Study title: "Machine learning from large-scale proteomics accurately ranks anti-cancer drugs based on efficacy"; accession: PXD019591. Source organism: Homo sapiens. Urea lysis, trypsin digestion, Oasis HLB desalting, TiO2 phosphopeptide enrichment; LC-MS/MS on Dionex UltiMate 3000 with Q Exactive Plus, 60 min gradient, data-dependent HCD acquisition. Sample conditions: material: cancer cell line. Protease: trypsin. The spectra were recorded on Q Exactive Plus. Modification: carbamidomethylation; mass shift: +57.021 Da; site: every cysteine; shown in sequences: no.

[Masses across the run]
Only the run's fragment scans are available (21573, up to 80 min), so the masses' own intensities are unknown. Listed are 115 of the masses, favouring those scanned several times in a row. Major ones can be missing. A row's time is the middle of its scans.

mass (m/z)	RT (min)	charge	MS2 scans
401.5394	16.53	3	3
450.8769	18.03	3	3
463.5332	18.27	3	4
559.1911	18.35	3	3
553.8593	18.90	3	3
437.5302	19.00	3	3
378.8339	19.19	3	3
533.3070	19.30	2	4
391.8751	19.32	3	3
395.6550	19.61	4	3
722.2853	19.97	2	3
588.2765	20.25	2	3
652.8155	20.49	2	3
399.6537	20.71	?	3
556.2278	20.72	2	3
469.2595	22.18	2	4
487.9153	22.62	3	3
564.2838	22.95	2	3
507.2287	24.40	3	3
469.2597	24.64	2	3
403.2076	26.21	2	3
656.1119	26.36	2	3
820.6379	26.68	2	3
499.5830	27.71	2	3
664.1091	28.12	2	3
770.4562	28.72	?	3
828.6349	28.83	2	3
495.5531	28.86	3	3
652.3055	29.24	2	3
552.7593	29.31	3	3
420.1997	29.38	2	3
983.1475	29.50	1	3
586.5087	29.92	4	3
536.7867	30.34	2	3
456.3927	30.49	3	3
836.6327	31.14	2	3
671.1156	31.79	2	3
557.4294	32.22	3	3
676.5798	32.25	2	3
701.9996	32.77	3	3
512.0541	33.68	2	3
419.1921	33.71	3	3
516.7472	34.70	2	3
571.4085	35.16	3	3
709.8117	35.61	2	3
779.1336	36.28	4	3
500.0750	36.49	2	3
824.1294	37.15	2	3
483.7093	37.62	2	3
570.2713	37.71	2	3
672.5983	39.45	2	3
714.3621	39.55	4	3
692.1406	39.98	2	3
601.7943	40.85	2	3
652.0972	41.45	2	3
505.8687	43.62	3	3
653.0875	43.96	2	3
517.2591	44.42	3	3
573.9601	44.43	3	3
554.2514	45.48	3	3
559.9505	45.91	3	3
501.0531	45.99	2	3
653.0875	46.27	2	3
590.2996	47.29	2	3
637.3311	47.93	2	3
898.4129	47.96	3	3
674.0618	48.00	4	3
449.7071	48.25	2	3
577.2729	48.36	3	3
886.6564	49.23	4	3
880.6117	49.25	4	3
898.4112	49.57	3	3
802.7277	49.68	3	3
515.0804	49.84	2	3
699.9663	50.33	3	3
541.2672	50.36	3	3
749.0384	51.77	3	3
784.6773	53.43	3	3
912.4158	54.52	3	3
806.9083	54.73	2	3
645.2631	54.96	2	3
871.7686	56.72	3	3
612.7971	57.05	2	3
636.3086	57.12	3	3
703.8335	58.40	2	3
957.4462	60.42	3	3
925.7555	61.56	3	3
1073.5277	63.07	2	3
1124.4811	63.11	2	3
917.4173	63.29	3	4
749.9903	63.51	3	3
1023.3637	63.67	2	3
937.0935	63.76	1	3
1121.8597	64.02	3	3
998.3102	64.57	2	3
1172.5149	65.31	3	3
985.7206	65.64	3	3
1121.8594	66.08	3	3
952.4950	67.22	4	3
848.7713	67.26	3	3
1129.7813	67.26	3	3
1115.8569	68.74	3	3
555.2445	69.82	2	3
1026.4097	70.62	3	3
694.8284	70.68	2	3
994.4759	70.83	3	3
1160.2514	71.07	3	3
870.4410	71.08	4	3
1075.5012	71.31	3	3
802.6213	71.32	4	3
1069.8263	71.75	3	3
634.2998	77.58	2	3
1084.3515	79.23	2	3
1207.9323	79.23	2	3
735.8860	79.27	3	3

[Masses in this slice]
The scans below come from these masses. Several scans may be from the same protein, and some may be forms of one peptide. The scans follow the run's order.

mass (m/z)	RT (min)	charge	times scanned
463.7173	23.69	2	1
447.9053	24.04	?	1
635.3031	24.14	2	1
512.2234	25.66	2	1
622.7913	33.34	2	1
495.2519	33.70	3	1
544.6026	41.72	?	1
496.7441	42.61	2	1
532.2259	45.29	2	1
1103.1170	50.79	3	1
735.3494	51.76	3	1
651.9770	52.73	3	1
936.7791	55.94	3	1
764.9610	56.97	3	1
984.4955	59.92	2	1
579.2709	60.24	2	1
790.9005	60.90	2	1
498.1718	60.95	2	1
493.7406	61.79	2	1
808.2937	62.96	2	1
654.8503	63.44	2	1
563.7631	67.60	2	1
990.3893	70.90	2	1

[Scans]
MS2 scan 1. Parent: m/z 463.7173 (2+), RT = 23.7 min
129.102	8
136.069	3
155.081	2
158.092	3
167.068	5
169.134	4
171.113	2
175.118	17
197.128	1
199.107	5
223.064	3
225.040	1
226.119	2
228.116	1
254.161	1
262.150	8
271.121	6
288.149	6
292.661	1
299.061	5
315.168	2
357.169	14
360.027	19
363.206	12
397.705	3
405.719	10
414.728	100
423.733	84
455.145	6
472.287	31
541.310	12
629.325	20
Sequence: MRS[Phospho]PISR
Confidence: very high, 98%
Also possible: nothing close
From: E3 ubiquitin-protein ligase RBBP6 (RBBP6, Q7Z6E9)
Marked peaks: y1-NH3 at 158.09, y1 at 175.12, y2 at 262.15, b2-NH3 at 271.12, b2 at 288.15, b3-H3PO4 at 357.17, p-H3PO4²⁺ at 414.73, b3 at 455.15, y4 at 472.29, y5-H3PO4 at 541.31

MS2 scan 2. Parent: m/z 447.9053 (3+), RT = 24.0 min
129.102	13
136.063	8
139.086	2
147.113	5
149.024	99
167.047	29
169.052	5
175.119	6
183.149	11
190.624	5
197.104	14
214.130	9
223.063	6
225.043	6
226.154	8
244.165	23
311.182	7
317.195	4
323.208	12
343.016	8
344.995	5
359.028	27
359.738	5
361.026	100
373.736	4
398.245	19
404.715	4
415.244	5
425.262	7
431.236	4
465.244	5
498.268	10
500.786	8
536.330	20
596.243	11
Sequence: GRPPKPLGGGT[Phospho]PK
Confidence: very high, 99%
Also possible: nothing close
From: Sister chromatid cohesion protein PDS5 homolog B (PDS5B, Q9NTI5)
Marked peaks: y1-H2O at 129.10, y1 at 147.11, b2-NH3 at 197.10, b2 at 214.13, y2-H2O at 226.15, y2 at 244.17, b3 at 311.18, b6²⁺ at 317.20, internal PPK at 323.21, b7²⁺ at 373.74, p-H3PO4³⁺ at 415.24, y6-H3PO4 at 498.27, b11-H3PO4²⁺ at 500.79, b5 at 536.33, y6 at 596.24

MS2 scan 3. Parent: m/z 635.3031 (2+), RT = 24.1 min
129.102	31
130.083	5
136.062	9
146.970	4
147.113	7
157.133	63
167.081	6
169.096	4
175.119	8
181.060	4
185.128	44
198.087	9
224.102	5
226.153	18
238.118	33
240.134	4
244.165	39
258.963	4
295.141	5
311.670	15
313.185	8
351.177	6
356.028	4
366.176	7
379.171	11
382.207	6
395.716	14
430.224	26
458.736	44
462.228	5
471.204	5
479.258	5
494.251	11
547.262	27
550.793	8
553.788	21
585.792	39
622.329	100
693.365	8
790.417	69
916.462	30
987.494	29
Sequence: ALAGS[Phospho]PAPSGHPK
Confidence: very high, 99%
Also possible: nothing close
From: Opioid growth factor receptor (OGFR, Q9NZT2)
Marked peaks: y1-H2O at 129.10, y1 at 147.11, a2 at 157.13, internal PA at 169.10, b2 at 185.13, y2-H2O at 226.15, y2 at 244.17, y6²⁺ at 311.67, b4 at 313.19, internal PSGH at 379.17, b5-H3PO4 at 382.21, y8²⁺ at 395.72, y9-H3PO4²⁺ at 430.22, y10-H3PO4²⁺ at 458.74, b6-H3PO4 at 479.26, y11-H3PO4²⁺ at 494.25, internal PAPSGH at 547.26, y12-H3PO4²⁺ at 550.79, y6 at 622.33, y7 at 693.37, y8 at 790.42, y10-H3PO4 at 916.46, y11-H3PO4 at 987.49

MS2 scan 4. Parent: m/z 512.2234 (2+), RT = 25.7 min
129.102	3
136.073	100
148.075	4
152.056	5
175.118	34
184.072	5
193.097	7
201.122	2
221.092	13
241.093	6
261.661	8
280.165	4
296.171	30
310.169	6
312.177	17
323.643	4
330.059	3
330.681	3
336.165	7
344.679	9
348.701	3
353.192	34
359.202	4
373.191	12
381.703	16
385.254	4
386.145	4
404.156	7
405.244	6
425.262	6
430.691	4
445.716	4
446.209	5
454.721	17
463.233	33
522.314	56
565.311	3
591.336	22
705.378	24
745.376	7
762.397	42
Sequence: YGNS[Phospho]PLHR
Confidence: very high, 99%
Also possible: nothing close
From: Polypyrimidine tract-binding protein 1 (PTBP1, P26599)
Marked peaks: y1 at 175.12, a2 at 193.10, b2 at 221.09, y4²⁺ at 261.66, y5-H3PO4²⁺ at 296.17, y2 at 312.18, y6-H3PO4²⁺ at 353.19, y7-H3PO4²⁺ at 381.70, b4-H3PO4 at 404.16, y3 at 425.26, y7²⁺ at 430.69, p-H3PO4²⁺ at 463.23, y4 at 522.31, y5-H3PO4 at 591.34, y6-H3PO4 at 705.38, y7-H3PO4 at 762.40

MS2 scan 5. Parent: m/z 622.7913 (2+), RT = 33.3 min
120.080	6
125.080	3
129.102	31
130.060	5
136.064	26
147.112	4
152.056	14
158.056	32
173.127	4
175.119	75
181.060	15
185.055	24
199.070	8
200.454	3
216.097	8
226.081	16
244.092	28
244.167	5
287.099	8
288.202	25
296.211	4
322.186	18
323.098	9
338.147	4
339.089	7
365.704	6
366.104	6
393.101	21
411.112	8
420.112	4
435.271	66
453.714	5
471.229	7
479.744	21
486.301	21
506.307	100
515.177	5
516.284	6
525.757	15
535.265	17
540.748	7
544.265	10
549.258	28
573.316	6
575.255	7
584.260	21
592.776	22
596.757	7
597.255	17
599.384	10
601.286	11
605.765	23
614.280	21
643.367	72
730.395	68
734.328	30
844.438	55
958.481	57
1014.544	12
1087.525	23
Sequence: [Carbamyl]-NENNSHAFIR
Confidence: high, 90%
Also possible: nothing close
From: Sister chromatid cohesion protein PDS5 homolog B (PDS5B, Q9NTI5)
Marked peaks: imm. F at 120.08, a1 at 130.06, b1 at 158.06, y1 at 175.12, internal EN-CO at 216.10, internal EN-H2O at 226.08, internal EN at 244.09, b2 at 287.10, y2 at 288.20, y5²⁺ at 322.19, y6²⁺ at 365.70, y3 at 435.27, y8-NH3²⁺ at 471.23, y8²⁺ at 479.74, y4 at 506.31, b4 at 515.18, y9-H2O²⁺ at 535.27, y9²⁺ at 544.27, p-NH3²⁺ at 614.28, y5 at 643.37, y6 at 730.40, y7 at 844.44, y8 at 958.48, y9 at 1087.53

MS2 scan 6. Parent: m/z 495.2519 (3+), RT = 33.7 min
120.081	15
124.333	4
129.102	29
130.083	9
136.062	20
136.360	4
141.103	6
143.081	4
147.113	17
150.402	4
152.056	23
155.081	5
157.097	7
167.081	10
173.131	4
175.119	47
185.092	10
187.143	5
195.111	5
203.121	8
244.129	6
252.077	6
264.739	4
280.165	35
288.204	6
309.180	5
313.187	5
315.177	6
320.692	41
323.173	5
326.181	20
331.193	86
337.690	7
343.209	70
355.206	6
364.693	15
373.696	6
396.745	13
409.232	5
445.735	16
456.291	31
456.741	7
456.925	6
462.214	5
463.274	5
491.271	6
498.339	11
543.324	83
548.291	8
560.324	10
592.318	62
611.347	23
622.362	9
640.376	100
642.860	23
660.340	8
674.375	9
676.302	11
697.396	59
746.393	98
Sequence: TPRPAS[Phospho]PGPSLPAR
Confidence: very high, 98%
Also possible: nothing close
From: MICAL-like protein 2 (MICALL2, Q8IY33)
Marked peaks: internal PG at 155.08, internal PS-CO at 157.10, internal PS-H2O at 167.08, y1 at 175.12, internal PS at 185.09, y6²⁺ at 320.69, y3-NH3 at 326.18, y3 at 343.21, b3 at 355.21, b8-H3PO4²⁺ at 373.70, y4 at 456.29, y5 at 543.32, b6-H3PO4 at 592.32, y6-H2O at 622.36, y6 at 640.38, y13-H3PO4²⁺ at 642.86, y7 at 697.40, b8-H3PO4 at 746.39

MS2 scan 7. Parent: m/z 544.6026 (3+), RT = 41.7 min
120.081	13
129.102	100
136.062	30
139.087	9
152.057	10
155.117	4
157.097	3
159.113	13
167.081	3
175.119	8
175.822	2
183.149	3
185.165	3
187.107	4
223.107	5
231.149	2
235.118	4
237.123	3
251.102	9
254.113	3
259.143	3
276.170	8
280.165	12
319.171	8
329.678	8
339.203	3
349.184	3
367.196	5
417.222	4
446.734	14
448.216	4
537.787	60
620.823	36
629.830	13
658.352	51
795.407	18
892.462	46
Sequence: FKPSS[Phospho]LPHPLEGSR
Confidence: low, 55%
Also possible: FKPS[Phospho]SLPHPLEGSR [low, 40%]
From: Opioid growth factor receptor (OGFR, Q9NZT2)
Marked peaks (best match): imm. F at 120.08, y1 at 175.12, internal PH at 235.12, b2-NH3 at 259.14, b2 at 276.17, y3 at 319.17, y6²⁺ at 329.68, y8²⁺ at 446.73, y4 at 448.22, y10-H3PO4²⁺ at 537.79, y12-H3PO4²⁺ at 629.83, y6 at 658.35, y7 at 795.41, y8 at 892.46

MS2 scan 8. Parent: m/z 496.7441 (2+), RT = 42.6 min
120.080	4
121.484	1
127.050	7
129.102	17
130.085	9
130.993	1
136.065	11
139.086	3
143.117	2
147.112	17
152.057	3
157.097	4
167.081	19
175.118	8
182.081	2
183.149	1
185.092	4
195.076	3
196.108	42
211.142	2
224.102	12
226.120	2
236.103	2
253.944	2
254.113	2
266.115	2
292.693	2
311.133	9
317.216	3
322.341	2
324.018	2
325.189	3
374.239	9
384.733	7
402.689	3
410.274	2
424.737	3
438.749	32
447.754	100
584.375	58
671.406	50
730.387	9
Sequence: GS[Phospho]PSPLGGIK
Confidence: very high, 99%
Also possible: nothing close
From: 5'-3' exoribonuclease 2 (XRN2, Q9H0D6)
Marked peaks: b2-H3PO4 at 127.05, y1-H2O at 129.10, y1-NH3 at 130.09, y1 at 147.11, internal PS-CO at 157.10, internal PS-H2O at 167.08, internal PL-CO at 183.15, internal PS at 185.09, internal PL at 211.14, b3-H3PO4 at 224.10, y6²⁺ at 292.69, b4-H3PO4 at 311.13, y3 at 317.22, internal PLGG at 325.19, y4 at 374.24, y8²⁺ at 384.73, p-H3PO4²⁺ at 447.75, y6 at 584.38, y7 at 671.41

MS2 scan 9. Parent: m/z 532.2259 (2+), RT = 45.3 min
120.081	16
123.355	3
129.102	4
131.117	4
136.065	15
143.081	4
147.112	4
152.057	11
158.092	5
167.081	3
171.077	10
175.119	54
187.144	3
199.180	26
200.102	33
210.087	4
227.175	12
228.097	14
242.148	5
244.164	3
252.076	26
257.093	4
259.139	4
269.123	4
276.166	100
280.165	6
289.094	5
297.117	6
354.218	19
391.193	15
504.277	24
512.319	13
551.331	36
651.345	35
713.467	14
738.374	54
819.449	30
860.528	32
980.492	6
Sequence: GS[Phospho]TSFLDTR
Confidence: high, 85%
Also possible: GST[Phospho]SFLDTR [very low, 15%]
From: Carabin (TBC1D10C, Q8IV04)
Marked peaks (best match): imm. F at 120.08, y1-NH3 at 158.09, y1 at 175.12, b3-H3PO4 at 228.10, y2-NH3 at 259.14, y2 at 276.17, y3 at 391.19, y4 at 504.28, y5 at 651.35, y6 at 738.37

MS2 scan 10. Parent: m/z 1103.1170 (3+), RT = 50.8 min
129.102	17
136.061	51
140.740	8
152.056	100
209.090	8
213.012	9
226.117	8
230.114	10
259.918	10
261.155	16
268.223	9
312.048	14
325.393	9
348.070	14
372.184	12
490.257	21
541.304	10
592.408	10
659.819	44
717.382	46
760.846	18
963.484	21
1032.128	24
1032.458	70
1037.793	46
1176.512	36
Sequence: T[Phospho]PLS[Phospho]FTNPLHSDDSDSDERNSDGAVTQNK
Confidence: very low, 20%
Also possible: T[Phospho]PLSFT[Phospho]NPLHSDDSDSDERNSDGAVTQNK [very low, 10%]; T[Phospho]PLSFTNPLHS[Phospho]DDSDSDERNSDGAVTQNK [very low, 5%]; TPLSFTNPLHS[Phospho]DDS[Phospho]DSDERNSDGAVTQNK [very low, 5%]
From: Tyrosine-protein phosphatase non-receptor type 12 (PTPN12, Q05209), if the peptide is right
Marked peaks (best match): y1-H2O at 129.10, y2 at 261.16, y3-NH3 at 372.18, y4 at 490.26, y12²⁺ at 659.82, y7 at 717.38, y14²⁺ at 760.85

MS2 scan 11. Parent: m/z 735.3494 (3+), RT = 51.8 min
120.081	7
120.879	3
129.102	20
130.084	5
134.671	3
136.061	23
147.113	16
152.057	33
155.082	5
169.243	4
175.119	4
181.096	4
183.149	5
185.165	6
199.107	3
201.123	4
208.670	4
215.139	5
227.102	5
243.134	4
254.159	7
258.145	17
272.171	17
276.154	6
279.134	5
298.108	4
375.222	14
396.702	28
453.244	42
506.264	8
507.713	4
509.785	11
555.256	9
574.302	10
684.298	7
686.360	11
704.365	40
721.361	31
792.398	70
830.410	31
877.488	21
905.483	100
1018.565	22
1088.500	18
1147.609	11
Sequence: RPGPSPEALLEEGS[Phospho]PTMVEK
Confidence: very high, 99%
Also possible: nothing close
From: Anoctamin-8 (ANO8, Q9HCE9)
Marked peaks: y1-H2O at 129.10, y1-NH3 at 130.08, y1 at 147.11, internal PG at 155.08, internal PT-H2O at 181.10, internal PT at 199.11, internal LE-CO at 215.14, internal PE at 227.10, internal LE at 243.13, b2 at 254.16, y2-H2O at 258.15, y2 at 276.15, y3 at 375.22, b8²⁺ at 396.70, b9²⁺ at 453.24, y4 at 506.26, b10²⁺ at 509.79, b11²⁺ at 574.30, y6-H2O at 686.36, y6 at 704.37, b7 at 721.36, b8 at 792.40, y8-H3PO4 at 830.41, a9 at 877.49, b9 at 905.48, b10 at 1018.57, y10-H3PO4 at 1088.50, b11 at 1147.61

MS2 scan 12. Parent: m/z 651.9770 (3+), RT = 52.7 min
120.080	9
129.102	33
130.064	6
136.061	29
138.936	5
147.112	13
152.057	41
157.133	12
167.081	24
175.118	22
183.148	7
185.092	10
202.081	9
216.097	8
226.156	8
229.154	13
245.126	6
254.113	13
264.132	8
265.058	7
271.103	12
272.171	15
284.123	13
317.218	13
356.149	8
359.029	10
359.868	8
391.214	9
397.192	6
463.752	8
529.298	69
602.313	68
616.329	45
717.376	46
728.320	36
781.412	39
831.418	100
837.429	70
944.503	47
Sequence: SNS[Phospho]LSEQLAINTSPDAVK
Confidence: low, 40%
Also possible: SNSLS[Phospho]EQLAINTSPDAVK [very low, 35%]; S[Phospho]NSLSEQLAINTSPDAVK [very low, 25%]
From: FK506-binding protein 15 (FKBP15, Q5T1M5)
Marked peaks (best match): y1-H2O at 129.10, y1 at 147.11, internal SP-H2O at 167.08, internal SP at 185.09, b2 at 202.08, internal NT at 216.10, y2-NH3 at 229.15, b3-H3PO4 at 271.10, internal PDA at 284.12, y3 at 317.22, y9-H2O²⁺ at 463.75, y5 at 529.30, y6 at 616.33, y7 at 717.38, b7-H3PO4 at 728.32, y8 at 831.42, y9 at 944.50

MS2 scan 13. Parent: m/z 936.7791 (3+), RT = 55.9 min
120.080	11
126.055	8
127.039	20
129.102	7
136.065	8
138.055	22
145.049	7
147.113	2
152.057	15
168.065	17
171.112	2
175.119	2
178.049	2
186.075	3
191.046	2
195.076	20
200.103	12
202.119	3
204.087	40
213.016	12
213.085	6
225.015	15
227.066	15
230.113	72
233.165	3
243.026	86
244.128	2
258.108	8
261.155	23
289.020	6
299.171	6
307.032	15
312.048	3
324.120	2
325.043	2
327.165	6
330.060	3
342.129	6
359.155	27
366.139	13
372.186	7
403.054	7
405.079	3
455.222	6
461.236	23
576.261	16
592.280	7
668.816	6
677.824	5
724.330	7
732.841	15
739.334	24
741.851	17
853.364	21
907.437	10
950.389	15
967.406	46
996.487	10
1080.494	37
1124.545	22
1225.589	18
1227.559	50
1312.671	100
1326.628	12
Sequence: TQEPTQQHFSVAQVFLNNYDAENK
Confidence: very high, 99%
Also possible: nothing close
From: Myeloblastin (PRTN3, P24158)
Marked peaks: imm. F at 120.08, y1-H2O at 129.10, y1 at 147.11, internal VA at 171.11, internal AQ at 200.10, a2 at 202.12, b2-NH3 at 213.09, b2 at 230.11, y2-NH3 at 244.13, internal QE at 258.11, y2 at 261.16, internal VAQ at 299.17, internal PTQ at 327.17, b3-NH3 at 342.13, b3 at 359.16, y3-H2O at 372.19, internal PTQQ at 455.22, y4 at 461.24, y5 at 576.26, internal PTQQH at 592.28, b12-H2O²⁺ at 668.82, b12²⁺ at 677.82, b13-H2O²⁺ at 732.84, b13²⁺ at 741.85, y7 at 853.36, y8-NH3 at 950.39, y8 at 967.41, y9 at 1080.49, y21²⁺ at 1225.59, y10 at 1227.56, y11 at 1326.63

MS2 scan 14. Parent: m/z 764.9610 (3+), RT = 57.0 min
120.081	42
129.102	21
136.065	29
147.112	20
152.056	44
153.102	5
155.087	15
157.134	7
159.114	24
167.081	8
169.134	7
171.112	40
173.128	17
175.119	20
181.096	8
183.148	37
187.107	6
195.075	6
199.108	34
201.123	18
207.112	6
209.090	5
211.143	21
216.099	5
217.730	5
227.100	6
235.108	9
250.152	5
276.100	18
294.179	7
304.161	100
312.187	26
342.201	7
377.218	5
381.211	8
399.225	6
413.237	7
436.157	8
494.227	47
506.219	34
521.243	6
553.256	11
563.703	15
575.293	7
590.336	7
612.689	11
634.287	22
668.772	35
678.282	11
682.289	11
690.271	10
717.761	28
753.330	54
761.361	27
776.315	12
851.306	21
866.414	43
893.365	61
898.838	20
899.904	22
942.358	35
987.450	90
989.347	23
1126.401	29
Sequence: TPLSFTNPLHS[Phospho]DDS[Phospho]DSDER
Confidence: very high, 98%
Also possible: nothing close
From: Tyrosine-protein phosphatase non-receptor type 12 (PTPN12, Q05209)
Marked peaks: imm. F at 120.08, a2 at 171.11, y1 at 175.12, b2-H2O at 181.10, b2 at 199.11, b3-H2O at 294.18, y2 at 304.16, b3 at 312.19, b4-H2O at 381.21, b4 at 399.23, y4 at 506.22, y10-H3PO4²⁺ at 612.69, y6-H3PO4 at 690.27, y12-H3PO4²⁺ at 717.76, y15-H3PO4²⁺ at 898.84, y16-H3PO4²⁺ at 942.36

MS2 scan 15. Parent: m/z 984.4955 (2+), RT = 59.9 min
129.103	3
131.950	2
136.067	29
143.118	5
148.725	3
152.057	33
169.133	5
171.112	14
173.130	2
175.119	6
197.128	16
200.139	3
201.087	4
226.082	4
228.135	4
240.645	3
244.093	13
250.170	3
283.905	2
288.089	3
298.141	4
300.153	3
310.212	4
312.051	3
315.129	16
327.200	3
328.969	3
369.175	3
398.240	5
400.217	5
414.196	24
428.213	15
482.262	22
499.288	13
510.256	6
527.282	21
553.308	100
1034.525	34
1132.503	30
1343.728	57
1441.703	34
Sequence: VAENIPVIPLSDS[Phospho]PPPSR
Confidence: moderate, 70%
Also possible: VAENIPVIPLS[Phospho]DSPPPSR [very low, 15%]
From: NK-tumor recognition protein (NKTR, P30414)
Marked peaks (best match): a2 at 143.12, internal PV-CO at 169.13, b2 at 171.11, y1 at 175.12, internal PV at 197.13, internal NI-CO at 200.14, internal AE at 201.09, internal EN-H2O at 226.08, internal NI at 228.14, internal EN at 244.09, b3 at 300.15, internal IPV at 310.21, internal AEN at 315.13, b4 at 414.20, internal AENI at 428.21, a5 at 499.29, b5-NH3 at 510.26, b5 at 527.28, y5 at 553.31, y10-H3PO4 at 1034.53, y10 at 1132.50, y13-H3PO4 at 1343.73, y13 at 1441.70

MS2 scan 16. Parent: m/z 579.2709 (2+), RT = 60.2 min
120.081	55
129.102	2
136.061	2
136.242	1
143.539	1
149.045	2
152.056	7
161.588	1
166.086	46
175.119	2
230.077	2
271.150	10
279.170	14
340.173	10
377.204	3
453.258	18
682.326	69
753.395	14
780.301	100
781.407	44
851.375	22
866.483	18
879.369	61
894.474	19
Sequence: RNS[Phospho]LGGDVLF
Confidence: very high, 99%
Also possible: nothing close
From: 5'-3' exoribonuclease 2 (XRN2, Q9H0D6)
Marked peaks: imm. F at 120.08, y1 at 166.09, internal GGD at 230.08, b2 at 271.15, y2 at 279.17, b3-H3PO4 at 340.17, b4-H3PO4 at 453.26, b7-H3PO4 at 682.33, b7 at 780.30, a8 at 851.38, b8 at 879.37, b9-H3PO4 at 894.47

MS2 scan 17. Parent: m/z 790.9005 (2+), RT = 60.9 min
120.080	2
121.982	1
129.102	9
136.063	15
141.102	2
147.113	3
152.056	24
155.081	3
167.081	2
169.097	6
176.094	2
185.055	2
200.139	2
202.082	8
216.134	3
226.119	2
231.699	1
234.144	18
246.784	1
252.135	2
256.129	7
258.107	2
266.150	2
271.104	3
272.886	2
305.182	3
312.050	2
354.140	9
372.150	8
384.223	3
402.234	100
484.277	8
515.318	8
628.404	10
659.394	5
Sequence: SNS[Phospho]TIQEILIPASK
Confidence: low, 60%
Also possible: SNST[Phospho]IQEILIPASK [low, 40%]
From: Far upstream element-binding protein 3 (FUBP3, Q96I24)
Marked peaks (best match): y1-H2O at 129.10, internal PA-CO at 141.10, y1 at 147.11, internal PA at 169.10, b2-NH3 at 185.06, b2 at 202.08, y2-H2O at 216.13, y2 at 234.14, internal PAS at 256.13, internal QE at 258.11, b3-H3PO4 at 271.10, y3 at 305.18, b4-H3PO4 at 372.15, y4-H2O at 384.22, y4 at 402.23, internal IQEI at 484.28, y5 at 515.32, y6 at 628.40

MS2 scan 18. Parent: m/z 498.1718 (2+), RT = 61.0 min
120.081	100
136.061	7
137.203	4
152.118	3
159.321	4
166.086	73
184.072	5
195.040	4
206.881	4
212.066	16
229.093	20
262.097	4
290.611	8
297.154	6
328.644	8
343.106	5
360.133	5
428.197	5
Sequence: NNMTAS[Phospho]MF
Confidence: very low, 35%
Also possible: NNMT[Phospho]ASMF [very low, 15%]
From: Rab11 family-interacting protein 1 (RAB11FIP1, Q6WKZ4) (or a close relative), if the peptide is right
Marked peaks (best match): imm. F at 120.08, y1 at 166.09, b2-NH3 at 212.07, b2 at 229.09, b3-NH3 at 343.11, b3 at 360.13

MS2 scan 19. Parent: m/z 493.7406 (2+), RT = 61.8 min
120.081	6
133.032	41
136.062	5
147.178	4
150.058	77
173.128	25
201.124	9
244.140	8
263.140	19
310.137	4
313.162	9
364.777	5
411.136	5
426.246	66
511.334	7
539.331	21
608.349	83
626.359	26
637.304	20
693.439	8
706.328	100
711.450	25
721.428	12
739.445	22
Sequence: RSS[Phospho]LLSLM
Confidence: high, 90%
Also possible: RS[Phospho]SLLSLM [very low, 10%]
From: Rab11 family-interacting protein 1 (RAB11FIP1, Q6WKZ4)
Marked peaks (best match): y1 at 150.06, internal LS-CO at 173.13, internal LS at 201.12, b2 at 244.14, y2 at 263.14, b3-H3PO4 at 313.16, b3 at 411.14, b4-H3PO4 at 426.25, b5-H3PO4 at 539.33, b6-H3PO4 at 626.36, b5 at 637.30, b6-H2O at 706.33, b7-H3PO4 at 739.45

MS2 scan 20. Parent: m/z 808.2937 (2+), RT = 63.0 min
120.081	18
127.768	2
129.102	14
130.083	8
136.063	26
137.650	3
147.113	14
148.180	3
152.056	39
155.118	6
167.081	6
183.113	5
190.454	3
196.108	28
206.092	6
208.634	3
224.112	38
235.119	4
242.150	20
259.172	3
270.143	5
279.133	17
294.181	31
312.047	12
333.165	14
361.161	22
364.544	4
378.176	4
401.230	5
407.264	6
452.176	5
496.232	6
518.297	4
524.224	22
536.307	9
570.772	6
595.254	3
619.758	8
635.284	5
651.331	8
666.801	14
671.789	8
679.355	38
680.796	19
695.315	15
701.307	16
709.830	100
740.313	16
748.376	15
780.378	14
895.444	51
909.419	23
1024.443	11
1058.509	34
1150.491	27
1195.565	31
Sequence: S[Phospho]SLS[Phospho]GDEEDELFK
Confidence: low, 50%
Also possible: SS[Phospho]LS[Phospho]GDEEDELFK [low, 50%]
From: FK506-binding protein 15 (FKBP15, Q5T1M5)
Marked peaks (best match): imm. F at 120.08, y1-H2O at 129.10, y1 at 147.11, b3-H3PO4 at 270.14, y2 at 294.18, y3 at 407.26, y4-H2O at 518.30, y4 at 536.31, y5 at 651.33, y6 at 780.38, y7 at 909.42, y8 at 1024.44, y10-H3PO4 at 1150.49

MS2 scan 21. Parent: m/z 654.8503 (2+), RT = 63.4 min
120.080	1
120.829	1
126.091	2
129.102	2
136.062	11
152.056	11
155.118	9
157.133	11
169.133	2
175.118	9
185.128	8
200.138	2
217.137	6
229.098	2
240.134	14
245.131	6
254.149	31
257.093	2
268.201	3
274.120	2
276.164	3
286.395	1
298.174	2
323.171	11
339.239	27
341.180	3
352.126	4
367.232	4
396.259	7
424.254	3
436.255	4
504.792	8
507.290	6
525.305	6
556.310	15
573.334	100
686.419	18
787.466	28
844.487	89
Sequence: ALS[Phospho]LGTIPSLTR
Confidence: very high, 99%
Also possible: nothing close
From: Transmembrane protein 201 (TMEM201, Q5SNT2)
Marked peaks: a2 at 157.13, y1 at 175.12, b2 at 185.13, b3-H3PO4 at 254.15, y2 at 276.16, internal IPS at 298.17, b3 at 352.13, b4-H3PO4 at 367.23, b5-H3PO4 at 424.25, b6-H3PO4 at 525.31, y5-NH3 at 556.31, y5 at 573.33, y6 at 686.42, y7 at 787.47, y8 at 844.49

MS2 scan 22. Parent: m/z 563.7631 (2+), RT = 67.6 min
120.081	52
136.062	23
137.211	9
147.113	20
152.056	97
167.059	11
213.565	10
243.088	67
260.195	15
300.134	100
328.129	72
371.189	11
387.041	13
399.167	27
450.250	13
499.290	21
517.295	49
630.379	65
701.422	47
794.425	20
Sequence: [Gln->pyro-Glu]-QS[Phospho]FALEQLK
Confidence: very high, 99%
Also possible: nothing close
From: Rho guanine nucleotide exchange factor 1 (ARHGEF1, Q92888)
Marked peaks: imm. F at 120.08, y1 at 147.11, y2 at 260.20, b3-H3PO4 at 328.13, internal LEQ at 371.19, b4-H3PO4 at 399.17, y4-H2O at 499.29, y4 at 517.30, y5 at 630.38, y6 at 701.42

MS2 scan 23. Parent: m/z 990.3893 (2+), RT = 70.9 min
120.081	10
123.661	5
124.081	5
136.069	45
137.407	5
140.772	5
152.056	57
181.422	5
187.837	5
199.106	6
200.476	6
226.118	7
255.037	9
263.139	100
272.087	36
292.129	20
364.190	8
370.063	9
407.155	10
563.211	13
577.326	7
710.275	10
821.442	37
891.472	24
Sequence: S[Phospho]SDYQFPSS[Phospho]PFTDTLK
Confidence: low, 45%
Also possible: S[Phospho]SDYQFPS[Phospho]SPFTDTLK [very low, 20%]; SS[Phospho]DYQFPSS[Phospho]PFTDTLK [very low, 15%]; SS[Phospho]DYQFPS[Phospho]SPFTDTLK [very low, 5%]
From: Protein TASOR (TASOR, Q9UK61)
Marked peaks (best match): imm. F at 120.08, b2 at 255.04, b3-H3PO4 at 272.09, b3 at 370.06, internal DYQ at 407.16, b5-H3PO4 at 563.21, y5 at 577.33, b6-H3PO4 at 710.28, y7 at 821.44

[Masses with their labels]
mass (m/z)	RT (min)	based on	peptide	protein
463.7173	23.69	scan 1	MRS[Phospho]PISR	RBBP6
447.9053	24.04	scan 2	GRPPKPLGGGT[Phospho]PK	PDS5B
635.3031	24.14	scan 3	ALAGS[Phospho]PAPSGHPK	OGFR
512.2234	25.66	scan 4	YGNS[Phospho]PLHR	PTBP1
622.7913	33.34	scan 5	[Carbamyl]-NENNSHAFIR	PDS5B
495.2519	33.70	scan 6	TPRPAS[Phospho]PGPSLPAR	MICALL2
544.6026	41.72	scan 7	FKPSS[Phospho]LPHPLEGSR (site uncertain)	OGFR
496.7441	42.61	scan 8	GS[Phospho]PSPLGGIK	XRN2
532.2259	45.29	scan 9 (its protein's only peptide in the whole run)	GS[Phospho]TSFLDTR (site uncertain)	TBC1D10C (rests on one peptide)
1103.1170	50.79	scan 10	T[Phospho]PLS[Phospho]FTNPLHSDDSDSDERNSDGAVTQNK (only a guess)	PTPN12, if the peptide is right
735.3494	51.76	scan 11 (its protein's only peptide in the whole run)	RPGPSPEALLEEGS[Phospho]PTMVEK	ANO8 (rests on one peptide)
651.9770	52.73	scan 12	SNS[Phospho]LSEQLAINTSPDAVK (site uncertain)	FKBP15
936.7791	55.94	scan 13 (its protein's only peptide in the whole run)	TQEPTQQHFSVAQVFLNNYDAENK	PRTN3 (rests on one peptide)
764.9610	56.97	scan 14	TPLSFTNPLHS[Phospho]DDS[Phospho]DSDER	PTPN12
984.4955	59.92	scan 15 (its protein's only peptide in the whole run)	VAENIPVIPLSDS[Phospho]PPPSR (site uncertain)	NKTR (rests on one peptide)
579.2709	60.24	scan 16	RNS[Phospho]LGGDVLF	XRN2
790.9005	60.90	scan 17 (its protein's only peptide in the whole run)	SNS[Phospho]TIQEILIPASK (site uncertain)	FUBP3 (rests on one peptide)
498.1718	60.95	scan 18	NNMTAS[Phospho]MF (only a guess)	RAB11FIP1 (or a close relative), if the peptide is right
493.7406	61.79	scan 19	RSS[Phospho]LLSLM (site uncertain)	RAB11FIP1
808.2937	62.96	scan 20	S[Phospho]SLS[Phospho]GDEEDELFK (site uncertain)	FKBP15
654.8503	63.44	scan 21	ALS[Phospho]LGTIPSLTR	TMEM201
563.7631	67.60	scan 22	[Gln->pyro-Glu]-QS[Phospho]FALEQLK	ARHGEF1
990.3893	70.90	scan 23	S[Phospho]SDYQFPSS[Phospho]PFTDTLK (site uncertain)	TASOR

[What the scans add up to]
- Scans 2 and 5: 2 peptides of Sister chromatid cohesion protein PDS5 homolog B (PDS5B, Q9NTI5). These scans cover residues 1032-1041 and 1291-1303 of its 1447 residues.
- Scans 3 and 7: 2 peptides of Opioid growth factor receptor (OGFR, Q9NZT2). These scans cover residues 295-308 and 480-492 of its 677 residues.
- Scans 8 and 16: 2 peptides of 5'-3' exoribonuclease 2 (XRN2, Q9H0D6). These scans cover residues 484-493 and 676-685 of its 950 residues.
- Scans 12 and 20: 2 peptides of FK506-binding protein 15 (FKBP15, Q5T1M5). These scans cover residues 344-361 and 1161-1173 of its 1219 residues.